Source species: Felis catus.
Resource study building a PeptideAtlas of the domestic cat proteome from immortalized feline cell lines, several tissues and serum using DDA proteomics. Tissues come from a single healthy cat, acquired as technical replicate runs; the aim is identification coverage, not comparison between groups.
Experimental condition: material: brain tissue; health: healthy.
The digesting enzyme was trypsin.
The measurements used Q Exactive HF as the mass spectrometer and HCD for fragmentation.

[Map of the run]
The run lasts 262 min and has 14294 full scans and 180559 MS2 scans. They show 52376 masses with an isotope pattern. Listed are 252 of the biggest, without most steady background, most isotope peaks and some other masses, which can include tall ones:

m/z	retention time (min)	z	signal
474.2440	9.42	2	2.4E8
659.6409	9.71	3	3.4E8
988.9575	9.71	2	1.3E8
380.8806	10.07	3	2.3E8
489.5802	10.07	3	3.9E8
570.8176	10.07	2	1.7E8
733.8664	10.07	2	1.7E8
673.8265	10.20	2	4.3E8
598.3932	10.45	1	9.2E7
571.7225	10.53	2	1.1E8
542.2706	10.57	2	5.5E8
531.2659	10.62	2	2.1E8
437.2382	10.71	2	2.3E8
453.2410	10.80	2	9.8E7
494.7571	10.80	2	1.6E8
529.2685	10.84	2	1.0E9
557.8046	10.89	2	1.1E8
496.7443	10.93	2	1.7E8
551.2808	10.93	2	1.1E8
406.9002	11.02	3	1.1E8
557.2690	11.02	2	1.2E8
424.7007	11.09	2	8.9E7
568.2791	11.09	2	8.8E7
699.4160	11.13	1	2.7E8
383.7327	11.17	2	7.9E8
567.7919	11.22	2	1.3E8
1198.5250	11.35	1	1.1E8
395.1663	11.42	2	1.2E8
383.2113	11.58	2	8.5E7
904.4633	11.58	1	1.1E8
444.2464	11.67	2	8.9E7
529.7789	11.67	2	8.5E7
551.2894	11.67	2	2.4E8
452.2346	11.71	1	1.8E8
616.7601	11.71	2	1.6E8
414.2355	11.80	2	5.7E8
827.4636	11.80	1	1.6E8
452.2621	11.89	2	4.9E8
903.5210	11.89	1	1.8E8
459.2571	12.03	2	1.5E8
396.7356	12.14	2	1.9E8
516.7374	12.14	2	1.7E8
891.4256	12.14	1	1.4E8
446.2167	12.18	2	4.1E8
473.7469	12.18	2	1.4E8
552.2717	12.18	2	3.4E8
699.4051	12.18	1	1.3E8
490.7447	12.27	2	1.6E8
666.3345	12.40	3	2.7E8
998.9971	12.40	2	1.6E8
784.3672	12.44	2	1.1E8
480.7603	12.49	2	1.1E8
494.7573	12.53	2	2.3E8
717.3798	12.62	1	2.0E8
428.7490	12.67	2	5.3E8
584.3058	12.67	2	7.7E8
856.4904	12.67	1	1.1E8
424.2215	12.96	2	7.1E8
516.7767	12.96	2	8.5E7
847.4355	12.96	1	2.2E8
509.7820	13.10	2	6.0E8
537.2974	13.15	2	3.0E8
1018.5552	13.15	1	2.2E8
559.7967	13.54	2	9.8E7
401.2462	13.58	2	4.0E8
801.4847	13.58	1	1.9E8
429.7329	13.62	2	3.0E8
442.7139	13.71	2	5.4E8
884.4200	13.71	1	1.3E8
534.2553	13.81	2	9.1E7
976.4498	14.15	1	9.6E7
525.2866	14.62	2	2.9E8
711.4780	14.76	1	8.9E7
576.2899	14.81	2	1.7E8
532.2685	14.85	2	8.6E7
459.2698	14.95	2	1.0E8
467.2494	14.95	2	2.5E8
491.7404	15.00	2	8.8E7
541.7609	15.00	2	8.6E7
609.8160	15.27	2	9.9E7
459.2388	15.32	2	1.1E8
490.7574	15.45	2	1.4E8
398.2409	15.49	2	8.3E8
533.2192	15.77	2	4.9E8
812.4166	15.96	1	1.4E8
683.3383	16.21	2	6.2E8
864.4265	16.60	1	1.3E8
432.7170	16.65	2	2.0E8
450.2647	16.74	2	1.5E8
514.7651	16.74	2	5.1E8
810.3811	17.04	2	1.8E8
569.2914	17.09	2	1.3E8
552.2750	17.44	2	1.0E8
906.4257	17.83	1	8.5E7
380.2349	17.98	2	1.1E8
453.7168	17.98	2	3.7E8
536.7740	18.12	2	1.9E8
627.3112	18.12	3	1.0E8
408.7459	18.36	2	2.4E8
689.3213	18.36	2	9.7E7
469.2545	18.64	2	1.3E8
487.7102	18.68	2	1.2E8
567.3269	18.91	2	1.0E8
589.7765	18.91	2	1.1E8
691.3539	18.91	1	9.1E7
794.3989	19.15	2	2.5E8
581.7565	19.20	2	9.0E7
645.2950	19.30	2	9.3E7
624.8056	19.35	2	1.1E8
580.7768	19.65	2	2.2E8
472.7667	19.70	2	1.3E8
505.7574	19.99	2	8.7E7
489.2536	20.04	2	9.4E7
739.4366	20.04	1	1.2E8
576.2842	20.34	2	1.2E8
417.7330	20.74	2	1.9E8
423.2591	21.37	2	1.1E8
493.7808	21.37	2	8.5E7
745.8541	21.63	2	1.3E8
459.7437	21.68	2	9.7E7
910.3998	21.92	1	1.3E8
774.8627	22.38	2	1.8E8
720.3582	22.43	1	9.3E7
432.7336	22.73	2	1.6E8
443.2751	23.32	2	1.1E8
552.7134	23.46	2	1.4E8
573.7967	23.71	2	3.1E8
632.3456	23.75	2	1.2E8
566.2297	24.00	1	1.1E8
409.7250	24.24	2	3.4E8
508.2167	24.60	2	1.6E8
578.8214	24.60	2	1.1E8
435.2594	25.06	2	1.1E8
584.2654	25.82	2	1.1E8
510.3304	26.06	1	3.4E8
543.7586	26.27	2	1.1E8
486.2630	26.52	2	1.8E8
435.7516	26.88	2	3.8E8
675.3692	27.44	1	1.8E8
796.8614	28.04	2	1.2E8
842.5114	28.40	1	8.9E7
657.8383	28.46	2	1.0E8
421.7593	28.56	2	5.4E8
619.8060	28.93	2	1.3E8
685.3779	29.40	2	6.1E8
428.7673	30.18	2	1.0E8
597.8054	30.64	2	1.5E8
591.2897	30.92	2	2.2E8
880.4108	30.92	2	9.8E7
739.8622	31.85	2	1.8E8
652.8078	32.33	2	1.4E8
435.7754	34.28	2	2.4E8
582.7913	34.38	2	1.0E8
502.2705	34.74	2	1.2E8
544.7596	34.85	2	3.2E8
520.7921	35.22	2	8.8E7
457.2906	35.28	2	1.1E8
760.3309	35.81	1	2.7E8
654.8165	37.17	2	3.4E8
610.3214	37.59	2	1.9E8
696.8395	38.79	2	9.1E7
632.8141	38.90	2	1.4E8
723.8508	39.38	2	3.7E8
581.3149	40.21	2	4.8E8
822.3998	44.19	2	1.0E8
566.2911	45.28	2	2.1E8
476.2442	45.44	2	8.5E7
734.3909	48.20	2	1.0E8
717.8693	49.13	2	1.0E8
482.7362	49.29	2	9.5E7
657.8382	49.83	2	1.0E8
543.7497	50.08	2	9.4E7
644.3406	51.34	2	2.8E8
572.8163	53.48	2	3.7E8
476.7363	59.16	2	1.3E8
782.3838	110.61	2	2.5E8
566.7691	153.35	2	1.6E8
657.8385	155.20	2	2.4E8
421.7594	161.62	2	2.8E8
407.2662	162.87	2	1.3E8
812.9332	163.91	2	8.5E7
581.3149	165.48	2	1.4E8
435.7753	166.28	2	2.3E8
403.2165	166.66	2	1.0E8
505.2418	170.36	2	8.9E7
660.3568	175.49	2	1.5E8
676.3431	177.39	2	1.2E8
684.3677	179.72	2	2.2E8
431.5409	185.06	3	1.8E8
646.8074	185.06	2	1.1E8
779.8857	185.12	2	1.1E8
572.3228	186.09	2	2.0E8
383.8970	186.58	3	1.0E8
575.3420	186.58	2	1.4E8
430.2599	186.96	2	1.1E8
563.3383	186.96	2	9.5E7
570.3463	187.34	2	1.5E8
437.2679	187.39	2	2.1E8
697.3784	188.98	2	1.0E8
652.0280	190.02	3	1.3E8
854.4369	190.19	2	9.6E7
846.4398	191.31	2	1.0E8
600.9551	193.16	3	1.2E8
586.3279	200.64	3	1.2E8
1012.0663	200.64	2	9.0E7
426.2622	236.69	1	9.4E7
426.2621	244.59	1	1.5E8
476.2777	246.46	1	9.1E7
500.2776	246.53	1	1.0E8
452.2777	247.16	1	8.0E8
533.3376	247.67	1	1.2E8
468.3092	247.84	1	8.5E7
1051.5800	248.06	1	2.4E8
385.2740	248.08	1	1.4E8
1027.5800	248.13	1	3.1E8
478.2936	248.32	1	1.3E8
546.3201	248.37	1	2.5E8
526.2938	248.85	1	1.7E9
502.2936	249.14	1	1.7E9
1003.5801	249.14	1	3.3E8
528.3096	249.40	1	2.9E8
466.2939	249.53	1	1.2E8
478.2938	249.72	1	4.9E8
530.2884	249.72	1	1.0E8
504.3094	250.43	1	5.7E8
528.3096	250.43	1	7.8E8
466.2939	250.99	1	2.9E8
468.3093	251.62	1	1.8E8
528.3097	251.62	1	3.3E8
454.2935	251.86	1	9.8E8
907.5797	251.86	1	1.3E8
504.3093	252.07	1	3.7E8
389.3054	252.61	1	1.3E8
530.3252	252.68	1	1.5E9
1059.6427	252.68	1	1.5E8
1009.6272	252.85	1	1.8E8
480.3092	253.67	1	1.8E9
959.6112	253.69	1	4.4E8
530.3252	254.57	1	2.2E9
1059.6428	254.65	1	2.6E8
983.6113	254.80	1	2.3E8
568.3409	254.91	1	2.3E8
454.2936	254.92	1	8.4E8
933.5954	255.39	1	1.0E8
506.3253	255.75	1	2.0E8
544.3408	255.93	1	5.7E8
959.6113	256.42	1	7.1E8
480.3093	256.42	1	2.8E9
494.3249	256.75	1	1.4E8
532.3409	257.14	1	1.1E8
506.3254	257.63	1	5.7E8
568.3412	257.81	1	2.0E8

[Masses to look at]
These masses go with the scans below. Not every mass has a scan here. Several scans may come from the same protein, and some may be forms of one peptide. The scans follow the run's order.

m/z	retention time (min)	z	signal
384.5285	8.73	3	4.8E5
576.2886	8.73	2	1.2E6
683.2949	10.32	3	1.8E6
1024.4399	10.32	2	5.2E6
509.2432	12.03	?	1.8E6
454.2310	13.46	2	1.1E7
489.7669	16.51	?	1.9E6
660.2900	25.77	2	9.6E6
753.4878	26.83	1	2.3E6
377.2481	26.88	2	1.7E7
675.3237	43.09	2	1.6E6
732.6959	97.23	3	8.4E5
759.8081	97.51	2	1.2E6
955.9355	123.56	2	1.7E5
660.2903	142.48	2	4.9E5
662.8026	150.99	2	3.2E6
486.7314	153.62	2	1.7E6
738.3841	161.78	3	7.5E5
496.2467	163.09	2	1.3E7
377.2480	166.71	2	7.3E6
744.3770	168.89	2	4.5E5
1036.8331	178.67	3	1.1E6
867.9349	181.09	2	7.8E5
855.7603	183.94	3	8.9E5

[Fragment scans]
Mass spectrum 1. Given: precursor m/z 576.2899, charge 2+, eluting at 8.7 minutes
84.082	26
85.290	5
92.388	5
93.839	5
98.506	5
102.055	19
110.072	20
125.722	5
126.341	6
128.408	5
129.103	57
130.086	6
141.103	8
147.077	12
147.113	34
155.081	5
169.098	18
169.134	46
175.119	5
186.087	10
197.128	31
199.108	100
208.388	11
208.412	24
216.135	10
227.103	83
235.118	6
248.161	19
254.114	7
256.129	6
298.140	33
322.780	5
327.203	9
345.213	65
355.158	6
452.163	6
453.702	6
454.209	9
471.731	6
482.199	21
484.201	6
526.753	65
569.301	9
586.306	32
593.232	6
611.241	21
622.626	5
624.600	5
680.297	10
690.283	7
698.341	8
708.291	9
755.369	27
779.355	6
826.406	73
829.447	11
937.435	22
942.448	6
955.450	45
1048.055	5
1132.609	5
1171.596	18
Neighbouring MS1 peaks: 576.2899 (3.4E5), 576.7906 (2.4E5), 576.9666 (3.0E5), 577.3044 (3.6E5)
Assignment: VPEAGESHPTK (0.99)
Source protein: Microtubule associated protein 1A (MAP1A, A0ABI7Z5R3)
What each peak is:
147.113: y(1)
248.161: y(2)
345.213: y(3)
569.301: y(5)
698.341: y(6)
755.369: y(7)
826.406: y(8)
955.450: y(9)
526.753: y(10)++
197.128: b(2)
129.103: y(1)-H2O
130.086: y(1)-NH3
327.203: y(3)-H2O
937.435: y(9)-H2O
169.134: a(2)
199.108: PT internal
227.103: PE internal
235.118: HP internal
298.140: PEA internal
484.201: PEAGE internal
84.082: Imm-K-NH3
102.055: Imm-E
110.072: Imm-H

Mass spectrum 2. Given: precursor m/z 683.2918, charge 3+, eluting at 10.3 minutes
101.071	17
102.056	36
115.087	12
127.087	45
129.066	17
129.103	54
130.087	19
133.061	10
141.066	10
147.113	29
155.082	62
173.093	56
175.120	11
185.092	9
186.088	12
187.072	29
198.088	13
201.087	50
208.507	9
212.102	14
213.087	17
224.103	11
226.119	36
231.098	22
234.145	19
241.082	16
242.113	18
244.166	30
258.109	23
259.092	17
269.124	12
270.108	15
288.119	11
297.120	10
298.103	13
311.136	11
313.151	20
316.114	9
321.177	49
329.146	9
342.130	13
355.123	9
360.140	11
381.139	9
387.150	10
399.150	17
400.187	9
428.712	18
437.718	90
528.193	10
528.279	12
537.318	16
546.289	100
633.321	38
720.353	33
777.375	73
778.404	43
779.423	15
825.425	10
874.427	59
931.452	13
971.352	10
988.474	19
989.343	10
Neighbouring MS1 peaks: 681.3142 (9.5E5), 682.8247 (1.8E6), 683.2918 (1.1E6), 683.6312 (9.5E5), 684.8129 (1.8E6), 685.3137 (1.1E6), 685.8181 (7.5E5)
Assignment: AEGETEEEGGAGGPGSSPQSSK (0.99)
Source protein: Microtubule associated protein 1A (MAP1A, A0ABI7Z5R3)
What each peak is:
147.113: y(1)
234.145: y(2)
321.177: y(3)
546.289: y(5)
633.321: y(6)
720.353: y(7)
777.375: y(8)
874.427: y(9)
437.718: y(9)++
931.452: y(10)
988.474: y(11)
201.087: b(2)
258.109: b(3)
387.150: b(4)
129.103: y(1)-H2O
130.087: y(1)-NH3
528.279: y(5)-H2O
428.712: y(9)-H2O++
971.352: b(10)-H2O
173.093: a(2)
127.087: GP-CO internal
129.066: GA internal
155.082: GP internal
185.092: SP internal
186.088: GGA internal
187.072: EG internal
212.102: GGP internal
213.087: ET-H2O internal
224.103: PGS-H2O internal
226.119: PQ internal
231.098: ET internal
241.082: EE-H2O internal
242.113: PGS internal
259.092: EE internal
269.124: GGPG internal
270.108: GET-H2O internal
288.119: GET internal
298.103: EGE-H2O internal
313.151: SPQ internal
316.114: EGE internal
329.146: PGSS internal
342.130: ETE-H2O internal
360.140: ETE internal
101.071: Imm-Q
102.056: Imm-E

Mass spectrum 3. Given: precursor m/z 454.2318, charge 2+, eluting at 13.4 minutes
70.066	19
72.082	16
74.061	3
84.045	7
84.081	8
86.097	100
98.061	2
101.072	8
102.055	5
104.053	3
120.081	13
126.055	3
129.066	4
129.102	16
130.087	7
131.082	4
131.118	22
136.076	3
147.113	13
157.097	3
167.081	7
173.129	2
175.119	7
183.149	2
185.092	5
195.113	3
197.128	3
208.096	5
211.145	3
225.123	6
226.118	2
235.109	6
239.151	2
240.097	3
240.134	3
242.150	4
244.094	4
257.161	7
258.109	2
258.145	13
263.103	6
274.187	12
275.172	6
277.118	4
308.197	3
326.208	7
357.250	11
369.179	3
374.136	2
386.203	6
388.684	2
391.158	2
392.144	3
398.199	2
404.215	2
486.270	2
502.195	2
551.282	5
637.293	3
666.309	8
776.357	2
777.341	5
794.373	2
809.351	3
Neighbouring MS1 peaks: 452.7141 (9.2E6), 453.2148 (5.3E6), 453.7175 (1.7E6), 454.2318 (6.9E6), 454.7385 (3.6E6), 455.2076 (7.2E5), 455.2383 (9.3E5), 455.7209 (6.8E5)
Assignment: LQDFEQK (0.99)
Source protein: FERM domain-containing protein (EZR, A0ABI7YAT5)
What each peak is:
147.113: y(1)
275.172: y(2)
404.215: y(3)
551.282: y(4)
666.309: y(5)
794.373: y(6)
242.150: b(2)
129.102: y(1)-H2O
130.087: y(1)-NH3
257.161: y(2)-H2O
258.145: y(2)-NH3
386.203: y(3)-H2O
776.357: y(6)-H2O
777.341: y(6)-NH3
388.684: y(6)-H2O++
225.123: b(2)-NH3
235.109: DF-CO internal
240.097: EQ-H2O internal
244.094: QD internal
258.109: EQ internal
263.103: DF internal
277.118: FE internal
374.136: DFE-H2O internal
391.158: QDF internal
392.144: DFE internal
84.045: Imm-E-H2O
84.081: Imm-K-NH3
86.097: Imm-L/I
101.072: Imm-Q
102.055: Imm-E
120.081: Imm-F

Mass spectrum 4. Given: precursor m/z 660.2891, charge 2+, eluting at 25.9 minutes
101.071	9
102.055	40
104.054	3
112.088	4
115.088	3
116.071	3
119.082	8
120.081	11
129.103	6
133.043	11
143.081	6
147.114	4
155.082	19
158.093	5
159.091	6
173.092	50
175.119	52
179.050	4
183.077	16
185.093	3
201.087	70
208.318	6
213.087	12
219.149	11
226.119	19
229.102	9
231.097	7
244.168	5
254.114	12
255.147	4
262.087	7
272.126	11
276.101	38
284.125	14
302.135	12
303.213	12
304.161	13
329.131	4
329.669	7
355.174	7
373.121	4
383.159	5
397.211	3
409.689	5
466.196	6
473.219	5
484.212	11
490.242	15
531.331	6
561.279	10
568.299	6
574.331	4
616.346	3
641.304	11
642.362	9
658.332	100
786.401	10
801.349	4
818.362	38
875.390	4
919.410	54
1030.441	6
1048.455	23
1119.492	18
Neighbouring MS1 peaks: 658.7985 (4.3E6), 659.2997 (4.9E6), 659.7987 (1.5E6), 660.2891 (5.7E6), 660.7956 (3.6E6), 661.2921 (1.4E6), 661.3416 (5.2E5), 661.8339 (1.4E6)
Assignment: EAAETC(+57.02)PAWER (0.99)
Source protein: Microtubule associated protein 1A (MAP1A, A0ABI7Z5R3)
What each peak is:
175.119: y(1)
304.161: y(2)
490.242: y(3)
561.279: y(4)
658.332: y(5)
329.669: y(5)++
818.362: y(6)
409.689: y(6)++
919.410: y(7)
1048.455: y(8)
1119.492: y(9)
201.087: b(2)
272.126: b(3)
158.093: y(1)-NH3
473.219: y(3)-NH3
641.304: y(5)-NH3
1030.441: y(8)-H2O
183.077: b(2)-H2O
254.114: b(3)-H2O
383.159: b(4)-H2O
102.055: a(1)
173.092: a(2)
115.088: AA-CO internal
143.081: AA internal
213.087: ET-H2O internal
231.097: ET internal
262.087: TC(+57.02) internal
284.125: AET-H2O internal
302.135: AET internal
329.131: C(+57.02)PA internal
355.174: PAW internal
112.088: Imm-R-NH3
133.043: Imm-C(cam)
159.091: Imm-W

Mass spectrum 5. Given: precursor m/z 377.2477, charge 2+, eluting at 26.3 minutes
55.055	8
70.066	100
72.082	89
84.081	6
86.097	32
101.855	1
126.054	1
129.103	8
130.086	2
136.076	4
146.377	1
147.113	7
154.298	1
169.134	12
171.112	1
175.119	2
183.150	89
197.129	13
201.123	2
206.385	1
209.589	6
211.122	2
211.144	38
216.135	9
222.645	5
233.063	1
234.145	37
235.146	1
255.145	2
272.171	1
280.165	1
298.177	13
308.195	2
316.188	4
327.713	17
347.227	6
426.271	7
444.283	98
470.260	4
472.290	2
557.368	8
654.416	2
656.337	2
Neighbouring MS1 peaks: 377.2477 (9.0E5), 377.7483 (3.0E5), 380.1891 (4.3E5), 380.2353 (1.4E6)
Assignment: VPIPLSK (0.99)
Source protein: Microtubule associated protein 1A (MAP1A, A0ABI7Z5R3)
What each peak is:
147.113: y(1)
234.145: y(2)
347.227: y(3)
444.283: y(4)
222.645: y(4)++
557.368: y(5)
654.416: y(6)
327.713: y(6)++
197.129: b(2)
129.103: y(1)-H2O
130.086: y(1)-NH3
216.135: y(2)-H2O
426.271: y(4)-H2O
169.134: a(2)
183.150: PI-CO internal
201.123: LS internal
211.144: PI internal
280.165: PLS-H2O internal
298.177: PLS internal
308.195: PIP internal
70.066: Imm-P
72.082: Imm-V
84.081: Imm-K-NH3
86.097: Imm-L/I
235.146: y(2) 13C

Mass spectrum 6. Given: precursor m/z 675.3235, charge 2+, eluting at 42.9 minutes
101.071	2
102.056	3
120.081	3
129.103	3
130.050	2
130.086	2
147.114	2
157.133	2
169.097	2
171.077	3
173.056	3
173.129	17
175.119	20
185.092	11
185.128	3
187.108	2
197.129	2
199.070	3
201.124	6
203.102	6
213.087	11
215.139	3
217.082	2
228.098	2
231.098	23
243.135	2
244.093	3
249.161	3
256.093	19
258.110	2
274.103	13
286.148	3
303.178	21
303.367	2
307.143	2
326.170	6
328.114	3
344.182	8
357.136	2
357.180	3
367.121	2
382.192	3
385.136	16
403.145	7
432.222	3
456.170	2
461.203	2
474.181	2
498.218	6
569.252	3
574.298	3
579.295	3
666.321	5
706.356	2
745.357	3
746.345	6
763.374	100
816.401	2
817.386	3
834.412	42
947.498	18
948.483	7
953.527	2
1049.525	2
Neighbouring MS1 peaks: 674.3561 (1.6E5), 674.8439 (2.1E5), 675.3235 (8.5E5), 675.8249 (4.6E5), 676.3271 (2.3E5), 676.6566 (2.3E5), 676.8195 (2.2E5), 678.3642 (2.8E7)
Assignment: GDTELAPSFEQR (0.99)
Source protein: Capping protein regulator and myosin 1 linker 2 (CARMIL2, A0ABI7W875)
What each peak is:
175.119: y(1)
303.178: y(2)
432.222: y(3)
579.295: y(4)
666.321: y(5)
763.374: y(6)
382.192: y(6)++
834.412: y(7)
947.498: y(8)
173.056: b(2)
274.103: b(3)
403.145: b(4)
286.148: y(2)-NH3
745.357: y(6)-H2O
746.345: y(6)-NH3
816.401: y(7)-H2O
817.386: y(7)-NH3
256.093: b(3)-H2O
385.136: b(4)-H2O
498.218: b(5)-H2O
569.252: b(6)-H2O
157.133: LA-CO internal
169.097: AP internal
185.092: PS internal
185.128: LA internal
199.070: DT-H2O internal
203.102: TE-CO internal
213.087: TE-H2O internal
215.139: EL-CO internal
217.082: DT internal
231.098: TE internal
243.135: EL internal
258.110: EQ internal
326.170: TEL-H2O internal
344.182: TEL internal
461.203: PSFE internal
101.071: Imm-Q
102.056: Imm-E
120.081: Imm-F

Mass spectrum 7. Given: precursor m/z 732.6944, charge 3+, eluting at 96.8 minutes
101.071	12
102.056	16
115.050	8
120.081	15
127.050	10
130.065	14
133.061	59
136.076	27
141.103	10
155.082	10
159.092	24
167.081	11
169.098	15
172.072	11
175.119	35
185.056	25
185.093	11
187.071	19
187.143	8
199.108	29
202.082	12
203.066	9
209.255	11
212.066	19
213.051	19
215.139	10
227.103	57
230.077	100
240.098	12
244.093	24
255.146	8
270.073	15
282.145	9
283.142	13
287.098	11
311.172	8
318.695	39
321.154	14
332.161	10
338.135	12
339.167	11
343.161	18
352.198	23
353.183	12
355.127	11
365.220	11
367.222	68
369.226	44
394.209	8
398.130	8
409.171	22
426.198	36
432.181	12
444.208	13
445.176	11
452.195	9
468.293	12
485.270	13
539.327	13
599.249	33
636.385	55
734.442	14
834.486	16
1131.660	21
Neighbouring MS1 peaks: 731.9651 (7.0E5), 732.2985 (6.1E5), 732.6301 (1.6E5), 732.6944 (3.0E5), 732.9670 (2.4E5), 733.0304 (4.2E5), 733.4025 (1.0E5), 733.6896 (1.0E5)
Assignment: (-17.03)-QEPEPGPSMEPSLTPPAVPPR (0.90)
Source protein: Microtubule associated protein 1A (MAP1A, A0ABI7Z5R3)
What each peak is:
175.119: y(1)
369.226: y(3)
468.293: y(4)
539.327: y(5)
636.385: y(6)
318.695: y(6)++
367.222: y(7)++
834.486: y(8)
1131.660: y(11)
338.135: b(3)
255.146: y(2)-NH3
352.198: y(3)-NH3
339.167: PGPS internal
365.220: PPAV internal
445.176: PSME internal
599.249: PGPSME internal
101.071: Imm-Q
102.056: Imm-E

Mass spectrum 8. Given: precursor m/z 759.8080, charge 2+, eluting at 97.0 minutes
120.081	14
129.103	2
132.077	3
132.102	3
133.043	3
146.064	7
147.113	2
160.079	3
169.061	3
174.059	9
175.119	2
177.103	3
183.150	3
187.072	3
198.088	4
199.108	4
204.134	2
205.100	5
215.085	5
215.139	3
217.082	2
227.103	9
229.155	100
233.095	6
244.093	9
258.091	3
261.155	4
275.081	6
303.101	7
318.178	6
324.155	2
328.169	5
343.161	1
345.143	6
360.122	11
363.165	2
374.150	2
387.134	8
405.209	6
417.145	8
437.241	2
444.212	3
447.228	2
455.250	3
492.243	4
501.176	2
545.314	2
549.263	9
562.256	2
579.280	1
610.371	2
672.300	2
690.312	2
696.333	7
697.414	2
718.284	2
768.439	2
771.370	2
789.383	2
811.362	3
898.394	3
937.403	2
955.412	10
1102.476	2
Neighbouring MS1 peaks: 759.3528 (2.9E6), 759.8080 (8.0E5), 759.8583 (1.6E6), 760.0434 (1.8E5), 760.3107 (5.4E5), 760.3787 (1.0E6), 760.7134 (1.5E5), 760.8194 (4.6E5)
Assignment: (+42.01)-MEGGFGSDFGSSGGGK (0.99)
Source protein: Mitochondrial import inner membrane translocase subunit (TIMM13, A0ABI7YMX0)
What each peak is:
147.113: y(1)
204.134: y(2)
261.155: y(3)
318.178: y(4)
405.209: y(5)
492.243: y(6)
549.263: y(7)
696.333: y(8)
811.362: y(9)
898.394: y(10)
955.412: y(11)
1102.476: y(12)
174.059: b(1)
303.101: b(2)
360.122: b(3)
417.145: b(4)
129.103: y(1)-H2O
937.403: y(11)-H2O
146.064: a(1)
244.093: EGG internal
120.081: Imm-F
Likely also present: MTITDQVNC(+57.02)PEPL (2+), giving y(1) 132.102, y(2) 229.155, b(2) 233.095, b(4) 447.228, y(4) 455.250, b(5) 562.256, b(6) 690.312, b(7) 789.383

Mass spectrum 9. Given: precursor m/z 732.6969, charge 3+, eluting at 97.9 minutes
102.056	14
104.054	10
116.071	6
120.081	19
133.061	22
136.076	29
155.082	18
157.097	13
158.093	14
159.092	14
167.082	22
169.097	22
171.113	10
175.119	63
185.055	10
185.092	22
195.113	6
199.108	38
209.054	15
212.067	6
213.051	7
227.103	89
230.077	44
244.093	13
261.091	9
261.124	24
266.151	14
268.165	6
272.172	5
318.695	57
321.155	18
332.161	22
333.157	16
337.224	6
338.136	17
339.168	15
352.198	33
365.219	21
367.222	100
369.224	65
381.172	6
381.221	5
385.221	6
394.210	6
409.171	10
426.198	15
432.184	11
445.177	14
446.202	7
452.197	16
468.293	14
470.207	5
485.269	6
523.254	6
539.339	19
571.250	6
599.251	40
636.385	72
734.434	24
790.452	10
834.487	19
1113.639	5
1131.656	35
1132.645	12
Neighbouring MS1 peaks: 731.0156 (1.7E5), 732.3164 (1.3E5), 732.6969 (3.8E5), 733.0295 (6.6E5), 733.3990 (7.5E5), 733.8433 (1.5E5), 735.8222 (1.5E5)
Same precursor as scan 7. The peaks in common include scan 7's y(1), y(3), y(4), y(6), y(6)++, y(7)++, y(8) and y(11).
Assignment: (-17.03)-QEPEPGPSMEPSLTPPAVPPR (0.99)
Source protein: Microtubule associated protein 1A (MAP1A, A0ABI7Z5R3)
What each peak is:
175.119: y(1)
272.172: y(2)
369.224: y(3)
468.293: y(4)
636.385: y(6)
318.695: y(6)++
367.222: y(7)++
834.487: y(8)
1131.656: y(11)
338.136: b(3)
158.093: y(1)-NH3
352.198: y(3)-NH3
1113.639: y(11)-H2O
266.151: PPA internal
268.165: PAV internal
339.168: PGPS internal
365.219: PPAV internal
445.177: PSME internal
470.207: PGPSM internal
599.251: PGPSME internal
102.056: Imm-E
104.054: Imm-M

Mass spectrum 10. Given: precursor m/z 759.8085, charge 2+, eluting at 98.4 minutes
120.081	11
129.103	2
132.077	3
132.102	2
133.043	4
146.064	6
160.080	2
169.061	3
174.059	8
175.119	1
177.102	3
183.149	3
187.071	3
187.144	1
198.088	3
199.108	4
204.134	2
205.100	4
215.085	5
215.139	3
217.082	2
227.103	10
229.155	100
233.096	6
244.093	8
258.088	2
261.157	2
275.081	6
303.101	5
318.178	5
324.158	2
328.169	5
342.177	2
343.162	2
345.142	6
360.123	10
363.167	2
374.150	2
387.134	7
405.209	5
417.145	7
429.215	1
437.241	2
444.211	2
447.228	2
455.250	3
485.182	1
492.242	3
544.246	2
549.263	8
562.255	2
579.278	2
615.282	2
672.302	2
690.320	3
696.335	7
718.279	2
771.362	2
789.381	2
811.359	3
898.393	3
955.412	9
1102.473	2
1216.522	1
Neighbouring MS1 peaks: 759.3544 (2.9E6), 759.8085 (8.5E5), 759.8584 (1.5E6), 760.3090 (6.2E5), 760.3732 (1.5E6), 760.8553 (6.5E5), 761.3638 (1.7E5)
Same precursor as scan 8. Recurring here: that scan's y(5), y(6), y(7), y(8), y(9), y(10), y(11) and y(12).
Assignment: (+42.01)-MEGGFGSDFGSSGGGK (0.99)
Source protein: Mitochondrial import inner membrane translocase subunit (TIMM13, A0ABI7YMX0)
What each peak is:
204.134: y(2)
261.157: y(3)
318.178: y(4)
405.209: y(5)
492.242: y(6)
549.263: y(7)
696.335: y(8)
811.359: y(9)
898.393: y(10)
955.412: y(11)
1102.473: y(12)
1216.522: y(14)
174.059: b(1)
303.101: b(2)
360.123: b(3)
417.145: b(4)
129.103: y(1)-H2O
146.064: a(1)
244.093: EGG internal
120.081: Imm-F
Likely also present: MTITDQVNC(+57.02)PEPL (2+), giving y(1) 132.102, y(2) 229.155, b(2) 233.096, b(4) 447.228, y(4) 455.250, b(5) 562.255, y(5) 615.282, b(7) 789.381

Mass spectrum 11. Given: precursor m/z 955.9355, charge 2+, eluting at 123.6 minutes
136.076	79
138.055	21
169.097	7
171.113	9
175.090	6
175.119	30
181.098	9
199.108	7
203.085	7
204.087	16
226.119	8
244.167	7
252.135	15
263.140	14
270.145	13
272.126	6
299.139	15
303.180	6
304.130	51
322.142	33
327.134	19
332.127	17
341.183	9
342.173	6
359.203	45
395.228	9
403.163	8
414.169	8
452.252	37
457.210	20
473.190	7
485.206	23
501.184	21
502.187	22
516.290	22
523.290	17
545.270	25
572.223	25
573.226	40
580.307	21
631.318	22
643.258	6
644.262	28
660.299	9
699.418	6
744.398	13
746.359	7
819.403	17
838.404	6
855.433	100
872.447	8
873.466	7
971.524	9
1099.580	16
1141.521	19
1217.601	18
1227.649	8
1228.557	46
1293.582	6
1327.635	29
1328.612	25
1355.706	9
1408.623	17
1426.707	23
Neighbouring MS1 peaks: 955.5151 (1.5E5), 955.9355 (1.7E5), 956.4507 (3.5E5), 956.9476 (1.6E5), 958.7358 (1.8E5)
Assignment: ASYYVVSGNDPVNGEPSR (0.90)
Source protein: Microtubule associated protein 1A (MAP1A, A0ABI7Z5R3)
What each peak is:
175.119: y(1)
359.203: y(3)
545.270: y(5)
855.433: y(8)
1141.521: y(11)
1228.557: y(12)
1327.635: y(13)
1426.707: y(14)
322.142: b(3)
485.206: b(4)
342.173: y(3)-NH3
838.404: y(8)-NH3
304.130: b(3)-H2O
457.210: a(4)
263.140: YV internal
299.139: YY-CO internal
327.134: YY internal
414.169: SYY internal
136.076: Imm-Y
Likely also present: ITPTAAQQQVQLDAQAAR (2+), giving y(5) 516.290, y(6) 631.318, y(7) 744.398, y(9) 971.524, y(11) 1227.649, y(12) 1355.706

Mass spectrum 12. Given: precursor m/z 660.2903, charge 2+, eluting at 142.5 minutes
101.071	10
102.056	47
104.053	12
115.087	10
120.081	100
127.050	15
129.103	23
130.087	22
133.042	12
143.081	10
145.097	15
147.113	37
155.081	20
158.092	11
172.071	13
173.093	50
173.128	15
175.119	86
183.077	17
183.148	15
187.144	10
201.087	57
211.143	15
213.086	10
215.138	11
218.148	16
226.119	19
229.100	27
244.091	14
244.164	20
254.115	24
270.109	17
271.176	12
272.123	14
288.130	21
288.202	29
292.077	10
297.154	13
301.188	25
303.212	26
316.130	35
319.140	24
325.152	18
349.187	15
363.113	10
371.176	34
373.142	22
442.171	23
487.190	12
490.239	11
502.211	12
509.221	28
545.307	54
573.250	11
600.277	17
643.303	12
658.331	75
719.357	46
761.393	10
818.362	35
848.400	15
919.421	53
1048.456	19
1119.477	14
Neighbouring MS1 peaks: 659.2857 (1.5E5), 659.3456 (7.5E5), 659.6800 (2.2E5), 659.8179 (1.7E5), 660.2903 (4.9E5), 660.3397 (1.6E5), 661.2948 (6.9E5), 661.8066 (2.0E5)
The same precursor as scan 4, but 117 min later. Recurring here: scan 4's b(3), y(1), y(3), y(5), y(6), y(7), y(8) and y(9).
Assignment: EAAETC(+57.02)PAWER (0.99)
Source protein: Microtubule associated protein 1A (MAP1A, A0ABI7Z5R3)
What each peak is:
175.119: y(1)
490.239: y(3)
658.331: y(5)
818.362: y(6)
919.421: y(7)
1048.456: y(8)
1119.477: y(9)
201.087: b(2)
272.123: b(3)
502.211: b(5)
158.092: y(1)-NH3
183.077: b(2)-H2O
254.115: b(3)-H2O
102.056: a(1)
173.093: a(2)
133.042: Imm-C(cam)

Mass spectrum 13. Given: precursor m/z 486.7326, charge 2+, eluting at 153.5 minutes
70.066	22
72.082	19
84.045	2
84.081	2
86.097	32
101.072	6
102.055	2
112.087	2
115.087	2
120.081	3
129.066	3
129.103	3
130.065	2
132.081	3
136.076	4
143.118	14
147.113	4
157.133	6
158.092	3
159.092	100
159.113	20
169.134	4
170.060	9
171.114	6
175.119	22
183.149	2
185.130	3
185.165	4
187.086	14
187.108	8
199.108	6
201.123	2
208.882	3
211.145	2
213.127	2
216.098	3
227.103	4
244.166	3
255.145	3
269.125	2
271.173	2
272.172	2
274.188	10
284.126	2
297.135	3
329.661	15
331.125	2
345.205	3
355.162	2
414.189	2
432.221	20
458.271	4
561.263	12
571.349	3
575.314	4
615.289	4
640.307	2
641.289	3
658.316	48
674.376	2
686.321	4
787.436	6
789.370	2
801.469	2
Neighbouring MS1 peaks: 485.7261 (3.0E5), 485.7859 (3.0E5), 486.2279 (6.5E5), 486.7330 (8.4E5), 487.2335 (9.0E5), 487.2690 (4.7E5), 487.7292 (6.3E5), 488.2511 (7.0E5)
Assignment: GAWPEGAER (0.99)
Source protein: Microtubule associated protein 1A (MAP1A, A0ABI7Z5R3)
What each peak is:
175.119: y(1)
432.221: y(4)
561.263: y(5)
658.316: y(6)
329.661: y(6)++
129.066: b(2)
158.092: y(1)-NH3
640.307: y(6)-H2O
641.289: y(6)-NH3
414.189: y(7)-NH3++
297.135: b(3)-H2O
101.072: a(2)
199.108: PE-CO internal
227.103: PE internal
284.126: PEG internal
355.162: PEGA internal
70.066: Imm-P
84.045: Imm-E-H2O
102.055: Imm-E
112.087: Imm-R-NH3
159.092: Imm-W

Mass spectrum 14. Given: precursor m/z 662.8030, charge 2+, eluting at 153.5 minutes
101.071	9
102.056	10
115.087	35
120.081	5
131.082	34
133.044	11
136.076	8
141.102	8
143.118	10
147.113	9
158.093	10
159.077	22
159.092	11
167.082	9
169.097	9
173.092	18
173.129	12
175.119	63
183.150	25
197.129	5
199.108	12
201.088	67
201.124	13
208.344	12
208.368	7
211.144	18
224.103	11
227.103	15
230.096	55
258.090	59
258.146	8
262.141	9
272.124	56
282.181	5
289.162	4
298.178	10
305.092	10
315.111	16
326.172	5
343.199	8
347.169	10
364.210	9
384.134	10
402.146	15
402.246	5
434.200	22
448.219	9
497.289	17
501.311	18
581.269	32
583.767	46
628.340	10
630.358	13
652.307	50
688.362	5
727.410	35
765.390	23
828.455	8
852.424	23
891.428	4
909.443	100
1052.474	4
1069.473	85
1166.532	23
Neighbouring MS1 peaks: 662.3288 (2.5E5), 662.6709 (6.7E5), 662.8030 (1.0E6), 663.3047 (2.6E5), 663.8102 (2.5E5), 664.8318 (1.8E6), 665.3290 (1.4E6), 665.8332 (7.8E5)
Assignment: SAPC(+57.02)GSLAFSGDR (0.99)
Source protein: Microtubule associated protein 1A (MAP1A, A0ABI7Z5R3)
What each peak is:
175.119: y(1)
347.169: y(3)
434.200: y(4)
581.269: y(5)
652.307: y(6)
765.390: y(7)
852.424: y(8)
909.443: y(9)
1069.473: y(10)
1166.532: y(11)
583.767: y(11)++
159.077: b(2)
158.093: y(1)-NH3
891.428: y(9)-H2O
131.082: a(2)
141.102: AP-CO internal
169.097: AP internal
173.129: SL-CO internal
201.124: SL internal
230.096: PC(+57.02)-CO internal
258.090: PC(+57.02) internal
258.146: GSL internal
305.092: C(+57.02)GS internal
315.111: PC(+57.02)G internal
402.146: PC(+57.02)GS internal
120.081: Imm-F
133.044: Imm-C(cam)
Likely also present: AEAVPLSTSADDTPEVLNR (3+), giving b(2) 201.088, b(3) 272.124, y(2) 289.162, y(3) 402.246, y(5) 630.358, y(6) 727.410, y(7) 828.455

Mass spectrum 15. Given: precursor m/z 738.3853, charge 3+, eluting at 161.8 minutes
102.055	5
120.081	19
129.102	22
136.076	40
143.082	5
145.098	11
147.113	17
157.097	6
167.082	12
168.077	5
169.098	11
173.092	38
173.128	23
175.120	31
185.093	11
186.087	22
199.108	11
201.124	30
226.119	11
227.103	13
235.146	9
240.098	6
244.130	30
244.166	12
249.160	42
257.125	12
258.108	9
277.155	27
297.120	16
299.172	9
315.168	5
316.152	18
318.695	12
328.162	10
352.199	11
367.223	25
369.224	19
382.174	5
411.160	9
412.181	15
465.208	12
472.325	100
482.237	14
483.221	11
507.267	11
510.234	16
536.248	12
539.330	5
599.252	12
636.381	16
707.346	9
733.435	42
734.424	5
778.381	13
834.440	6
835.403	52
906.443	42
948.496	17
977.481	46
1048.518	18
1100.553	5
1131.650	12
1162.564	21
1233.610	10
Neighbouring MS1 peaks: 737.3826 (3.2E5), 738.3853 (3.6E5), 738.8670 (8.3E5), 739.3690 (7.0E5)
Relative to scan 9, this peptide measures about 17.07 Da heavier. The peaks in common include scan 9's y(1), y(3), y(6), y(6)++, y(7)++ and y(11).
Assignment: QEPEPGPSMEPSLTPPAVPPR (0.90)
Source protein: Microtubule associated protein 1A (MAP1A, A0ABI7Z5R3)
What each peak is:
175.120: y(1)
369.224: y(3)
539.330: y(5)
636.381: y(6)
318.695: y(6)++
733.435: y(7)
367.223: y(7)++
1131.650: y(11)
258.108: b(2)
352.199: y(3)-NH3
240.098: b(2)-H2O
102.055: Imm-E

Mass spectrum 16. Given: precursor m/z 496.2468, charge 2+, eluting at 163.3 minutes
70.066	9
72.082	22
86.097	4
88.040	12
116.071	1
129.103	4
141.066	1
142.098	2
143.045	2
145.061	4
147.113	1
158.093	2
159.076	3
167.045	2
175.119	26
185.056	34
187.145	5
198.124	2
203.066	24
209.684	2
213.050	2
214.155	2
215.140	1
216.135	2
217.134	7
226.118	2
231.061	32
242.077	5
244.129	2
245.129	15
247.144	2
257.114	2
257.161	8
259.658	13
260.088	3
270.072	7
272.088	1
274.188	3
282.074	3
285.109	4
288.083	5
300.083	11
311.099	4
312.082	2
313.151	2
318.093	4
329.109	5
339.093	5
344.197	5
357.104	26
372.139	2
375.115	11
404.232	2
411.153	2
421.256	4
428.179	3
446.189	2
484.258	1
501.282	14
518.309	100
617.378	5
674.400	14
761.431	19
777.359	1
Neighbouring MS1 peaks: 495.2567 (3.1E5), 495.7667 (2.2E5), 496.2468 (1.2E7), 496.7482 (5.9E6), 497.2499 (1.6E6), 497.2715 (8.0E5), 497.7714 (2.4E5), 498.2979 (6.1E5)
Assignment: DDSGVPFVR (0.99)
Source protein: Fructose-bisphosphate aldolase (ALDOC, A0ABI7ZFD5)
What each peak is:
175.119: y(1)
274.188: y(2)
421.256: y(3)
518.309: y(4)
259.658: y(4)++
617.378: y(5)
674.400: y(6)
761.431: y(7)
231.061: b(2)
318.093: b(3)
375.115: b(4)
158.093: y(1)-NH3
257.161: y(2)-NH3
404.232: y(3)-NH3
501.282: y(4)-NH3
213.050: b(2)-H2O
300.083: b(3)-H2O
357.104: b(4)-H2O
88.040: a(1)
203.066: a(2)
145.061: SG internal
217.134: PF-CO internal
226.118: SGV-H2O internal
242.077: DSG-H2O internal
244.129: SGV internal
245.129: PF internal
247.144: FV internal
260.088: DSG internal
344.197: VPF internal
70.066: Imm-P
72.082: Imm-V

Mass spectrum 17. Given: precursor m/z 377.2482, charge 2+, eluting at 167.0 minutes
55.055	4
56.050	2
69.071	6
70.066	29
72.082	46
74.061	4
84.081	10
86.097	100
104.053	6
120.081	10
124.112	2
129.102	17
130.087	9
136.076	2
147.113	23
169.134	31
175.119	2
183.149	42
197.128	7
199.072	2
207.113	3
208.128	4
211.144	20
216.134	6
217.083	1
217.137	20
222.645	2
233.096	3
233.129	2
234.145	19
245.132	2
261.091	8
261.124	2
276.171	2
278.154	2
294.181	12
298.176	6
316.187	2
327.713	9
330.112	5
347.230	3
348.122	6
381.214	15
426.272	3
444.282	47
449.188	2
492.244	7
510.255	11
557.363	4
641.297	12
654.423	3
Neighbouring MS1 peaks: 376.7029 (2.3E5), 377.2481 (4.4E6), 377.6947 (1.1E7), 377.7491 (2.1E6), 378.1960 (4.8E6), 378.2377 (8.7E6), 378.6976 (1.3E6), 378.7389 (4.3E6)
The same precursor as scan 5, but 141 min later. Shared peaks include that scan's y(1), y(2), y(3), y(4), y(4)++, y(5), y(6) and y(6)++.
Assignment: VPIPLSK (0.99)
Source protein: Microtubule associated protein 1A (MAP1A, A0ABI7Z5R3)
What each peak is:
147.113: y(1)
234.145: y(2)
347.230: y(3)
444.282: y(4)
222.645: y(4)++
557.363: y(5)
654.423: y(6)
327.713: y(6)++
197.128: b(2)
129.102: y(1)-H2O
130.087: y(1)-NH3
216.134: y(2)-H2O
426.272: y(4)-H2O
169.134: a(2)
183.149: PI-CO internal
211.144: PI internal
298.176: PLS internal
70.066: Imm-P
72.082: Imm-V
84.081: Imm-K-NH3
86.097: Imm-L/I

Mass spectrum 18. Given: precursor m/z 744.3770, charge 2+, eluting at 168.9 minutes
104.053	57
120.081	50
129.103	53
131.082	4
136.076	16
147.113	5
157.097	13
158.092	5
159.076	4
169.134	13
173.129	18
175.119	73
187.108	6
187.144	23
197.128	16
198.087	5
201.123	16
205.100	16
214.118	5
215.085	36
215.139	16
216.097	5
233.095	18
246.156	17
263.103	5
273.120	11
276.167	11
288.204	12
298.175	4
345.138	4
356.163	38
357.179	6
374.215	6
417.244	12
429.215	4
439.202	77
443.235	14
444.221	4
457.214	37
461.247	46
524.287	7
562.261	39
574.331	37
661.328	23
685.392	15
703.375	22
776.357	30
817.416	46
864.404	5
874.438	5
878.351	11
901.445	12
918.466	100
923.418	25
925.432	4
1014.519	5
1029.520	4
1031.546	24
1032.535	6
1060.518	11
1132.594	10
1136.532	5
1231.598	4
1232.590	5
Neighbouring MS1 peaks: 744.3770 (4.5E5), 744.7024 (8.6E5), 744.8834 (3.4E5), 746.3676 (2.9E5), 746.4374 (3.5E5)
Assignment: (-17.03)-QLMTLTNELSQAR (0.99)
Source protein: FERM domain-containing protein (EZR, A0ABI7YAT5)
What each peak is:
175.119: y(1)
246.156: y(2)
374.215: y(3)
461.247: y(4)
574.331: y(5)
703.375: y(6)
817.416: y(7)
918.466: y(8)
1031.546: y(9)
1132.594: y(10)
356.163: b(3)
457.214: b(4)
158.092: y(1)-NH3
443.235: y(4)-H2O
444.221: y(4)-NH3
901.445: y(8)-NH3
1014.519: y(9)-NH3
439.202: b(4)-H2O
197.128: a(2)
429.215: a(4)
173.129: LS-CO internal
187.144: TL-CO internal
198.087: TN-H2O internal
201.123: LS internal
205.100: MT-CO internal
215.085: MT-H2O internal
215.139: TL internal
216.097: TN internal
233.095: MT internal
345.138: TNE internal
357.179: NEL internal
104.053: Imm-M

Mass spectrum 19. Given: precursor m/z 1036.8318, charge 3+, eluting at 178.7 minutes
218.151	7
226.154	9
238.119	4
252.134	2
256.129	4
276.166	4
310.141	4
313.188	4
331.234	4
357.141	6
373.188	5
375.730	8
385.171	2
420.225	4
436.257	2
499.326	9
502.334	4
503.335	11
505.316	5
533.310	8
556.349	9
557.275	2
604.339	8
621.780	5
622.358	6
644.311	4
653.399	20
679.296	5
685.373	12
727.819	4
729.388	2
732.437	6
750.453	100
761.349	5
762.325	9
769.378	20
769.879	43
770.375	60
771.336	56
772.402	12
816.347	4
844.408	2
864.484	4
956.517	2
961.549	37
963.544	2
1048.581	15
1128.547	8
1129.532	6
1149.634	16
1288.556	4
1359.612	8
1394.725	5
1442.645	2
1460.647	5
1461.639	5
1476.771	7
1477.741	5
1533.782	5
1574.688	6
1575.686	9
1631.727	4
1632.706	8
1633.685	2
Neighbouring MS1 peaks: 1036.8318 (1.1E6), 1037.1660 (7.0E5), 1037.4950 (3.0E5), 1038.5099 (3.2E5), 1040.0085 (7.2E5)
Assignment: KPSPFQSPSGDC(+57.02)ATNGPTETSPNPPGPALAK with an M+1 precursor (0.75); or KPSPFQSPSGDC(+57.02)ATN(+0.98)GPTETSPNPPGPALAK (0.20)
Source protein: Microtubule associated protein 1A (MAP1A, A0ABI7Z5R3)
What each peak is, assuming the first:
218.151: y(2)
331.234: y(3)
499.326: y(5)
556.349: y(6)
653.399: y(7)
750.453: y(8)
375.730: y(8)++
864.484: y(9)
961.549: y(10)
1048.581: y(11)
1149.634: y(12)
1476.771: y(15)
1533.782: y(16)
226.154: b(2)
313.188: b(3)
685.373: b(6)
772.402: b(7)
1128.547: b(11)
1288.556: b(12)
1359.612: b(13)
1460.647: b(14)
1574.688: b(15)
1631.727: b(16)
816.347: b(16)++
1442.645: b(14)-H2O
238.119: GPT-H2O internal
252.134: PPG internal
256.129: GPT internal
357.141: PSGD internal
373.188: PFQ internal
385.171: GPTE internal
420.225: PPGPA internal
436.257: PGPAL internal
533.310: PPGPAL internal
557.275: PSPFQ internal
1461.639: b(14) 13C
1575.686: b(15) 13C

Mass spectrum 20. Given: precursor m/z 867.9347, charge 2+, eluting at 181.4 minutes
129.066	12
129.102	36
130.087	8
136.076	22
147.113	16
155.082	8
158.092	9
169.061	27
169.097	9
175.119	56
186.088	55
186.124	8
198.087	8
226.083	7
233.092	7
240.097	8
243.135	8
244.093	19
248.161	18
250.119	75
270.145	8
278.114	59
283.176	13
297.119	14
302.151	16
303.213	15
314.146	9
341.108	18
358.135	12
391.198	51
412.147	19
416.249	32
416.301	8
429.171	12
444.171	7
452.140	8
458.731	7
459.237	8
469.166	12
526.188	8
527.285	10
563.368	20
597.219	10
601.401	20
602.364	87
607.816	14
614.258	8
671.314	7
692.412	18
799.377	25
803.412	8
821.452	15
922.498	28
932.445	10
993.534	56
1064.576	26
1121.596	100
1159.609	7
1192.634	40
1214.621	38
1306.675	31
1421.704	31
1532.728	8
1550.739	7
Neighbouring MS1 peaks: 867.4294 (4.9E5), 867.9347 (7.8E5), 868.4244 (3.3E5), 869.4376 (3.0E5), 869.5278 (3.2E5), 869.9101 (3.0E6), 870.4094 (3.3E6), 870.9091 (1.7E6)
Assignment: GQQDNAGAATEEFIKR (0.99)
Source protein: Fructose-bisphosphate aldolase (ALDOC, A0ABI7ZFD5)
What each peak is:
175.119: y(1)
303.213: y(2)
416.301: y(3)
563.368: y(4)
692.412: y(5)
821.452: y(6)
922.498: y(7)
993.534: y(8)
1064.576: y(9)
1121.596: y(10)
1192.634: y(11)
1306.675: y(12)
1421.704: y(13)
186.088: b(2)
314.146: b(3)
429.171: b(4)
614.258: b(6)
1532.728: y(14)-NH3
169.061: b(2)-NH3
297.119: b(3)-NH3
412.147: b(4)-NH3
526.188: b(5)-NH3
158.092: a(2)
129.066: AG internal
244.093: QD internal
358.135: QDN internal
Likely also present: NYLEPGKEC(+57.02)VQPATK (2+), giving y(1) 147.113, y(2) 248.161, b(2) 278.114, b(3) 391.198, y(4) 416.249, y(7) 803.412, y(11) 1214.621

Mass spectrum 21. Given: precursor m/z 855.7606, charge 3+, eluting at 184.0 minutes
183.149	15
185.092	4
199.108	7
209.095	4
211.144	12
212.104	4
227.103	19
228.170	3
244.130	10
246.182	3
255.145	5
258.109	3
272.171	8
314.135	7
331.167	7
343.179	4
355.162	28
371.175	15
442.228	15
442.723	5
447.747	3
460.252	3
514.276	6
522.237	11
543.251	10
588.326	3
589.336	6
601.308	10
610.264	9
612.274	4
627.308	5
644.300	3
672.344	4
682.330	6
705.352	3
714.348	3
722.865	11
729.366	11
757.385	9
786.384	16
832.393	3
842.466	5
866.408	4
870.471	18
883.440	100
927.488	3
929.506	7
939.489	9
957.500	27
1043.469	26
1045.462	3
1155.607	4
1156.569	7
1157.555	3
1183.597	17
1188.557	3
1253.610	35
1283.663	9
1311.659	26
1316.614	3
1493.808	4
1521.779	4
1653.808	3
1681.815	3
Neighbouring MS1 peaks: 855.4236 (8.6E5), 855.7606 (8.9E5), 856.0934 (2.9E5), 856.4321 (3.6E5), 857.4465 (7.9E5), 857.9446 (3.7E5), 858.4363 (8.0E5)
Assignment: SSRPDTLLSPEQPLC(+57.02)PGGASGGQPR with an M+1 precursor (0.99)
Source protein: Microtubule associated protein 1A (MAP1A, A0ABI7Z5R3)
What each peak is:
272.171: y(2)
514.276: y(5)
601.308: y(6)
672.344: y(7)
729.366: y(8)
786.384: y(9)
883.440: y(10)
442.228: y(10)++
1043.469: y(11)
522.237: y(11)++
1156.569: y(12)
1253.610: y(13)
627.308: y(13)++
543.251: b(5)
644.300: b(6)
757.385: b(7)
870.471: b(8)
957.500: b(9)
1183.597: b(11)
1311.659: b(12)
1521.779: b(14)
1681.815: b(15)
255.145: y(2)-NH3
866.408: y(10)-NH3
682.330: y(14)-H2O++
314.135: b(6)-NH3++
939.489: b(9)-H2O
929.506: a(9)
1155.607: a(11)
1283.663: a(12)
1493.808: a(14)
183.149: PL-CO internal
185.092: SP internal
199.108: PE-CO internal
209.095: PE-H2O internal
211.144: PL internal
212.104: PGG internal
227.103: PE internal
258.109: EQ internal
355.162: PEQ internal
371.175: PLC(+57.02) internal

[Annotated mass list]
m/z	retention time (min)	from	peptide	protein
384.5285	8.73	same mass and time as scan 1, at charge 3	VPEAGESHPTK	MAP1A
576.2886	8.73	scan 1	VPEAGESHPTK	MAP1A
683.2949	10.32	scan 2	AEGETEEEGGAGGPGSSPQSSK	MAP1A
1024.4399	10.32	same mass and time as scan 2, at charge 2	AEGETEEEGGAGGPGSSPQSSK	MAP1A
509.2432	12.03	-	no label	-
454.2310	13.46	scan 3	LQDFEQK	EZR
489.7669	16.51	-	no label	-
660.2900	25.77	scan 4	EAAETC(+57.02)PAWER	MAP1A
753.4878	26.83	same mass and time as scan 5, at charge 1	VPIPLSK	MAP1A
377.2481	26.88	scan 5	VPIPLSK	MAP1A
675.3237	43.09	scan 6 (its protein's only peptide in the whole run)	GDTELAPSFEQR	CARMIL2 (rests on one peptide)
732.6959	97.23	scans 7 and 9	(-17.03)-QEPEPGPSMEPSLTPPAVPPR	MAP1A
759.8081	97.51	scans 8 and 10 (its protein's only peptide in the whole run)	(+42.01)-MEGGFGSDFGSSGGGK	TIMM13 (rests on one peptide)
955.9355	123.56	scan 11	ASYYVVSGNDPVNGEPSR	MAP1A
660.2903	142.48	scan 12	EAAETC(+57.02)PAWER	MAP1A
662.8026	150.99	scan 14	SAPC(+57.02)GSLAFSGDR	MAP1A
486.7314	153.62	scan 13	GAWPEGAER	MAP1A
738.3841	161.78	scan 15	QEPEPGPSMEPSLTPPAVPPR	MAP1A
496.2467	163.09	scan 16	DDSGVPFVR	ALDOC
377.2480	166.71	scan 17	VPIPLSK	MAP1A
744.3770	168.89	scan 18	(-17.03)-QLMTLTNELSQAR	EZR
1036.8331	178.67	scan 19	KPSPFQSPSGDC(+57.02)ATNGPTETSPNPPGPALAK with an M+1 precursor (uncertain)	MAP1A
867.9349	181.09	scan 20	GQQDNAGAATEEFIKR	ALDOC
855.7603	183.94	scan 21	SSRPDTLLSPEQPLC(+57.02)PGGASGGQPR with an M+1 precursor	MAP1A

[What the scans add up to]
- Scans 1, 2, 4, 5, 7, 9, 11, 12, 13, 14, 15, 17, 19 and 21: 10 peptides of Microtubule associated protein 1A (MAP1A, A0ABI7Z5R3). These scans cover residues 2140-2172, 2275-2302, 2419-2431, 2577-2607, 2611-2655 and 2948-2965 of its 3034 residues.
- Scans 3 and 18: 2 peptides of FERM domain-containing protein (EZR, A0ABI7YAT5). These scans cover residues 351-357 and 530-542 of its 586 residues.
- Scans 16 and 20: 2 peptides of Fructose-bisphosphate aldolase (ALDOC, A0ABI7ZFD5). These scans cover residues 88-96 and 288-303 of its 336 residues.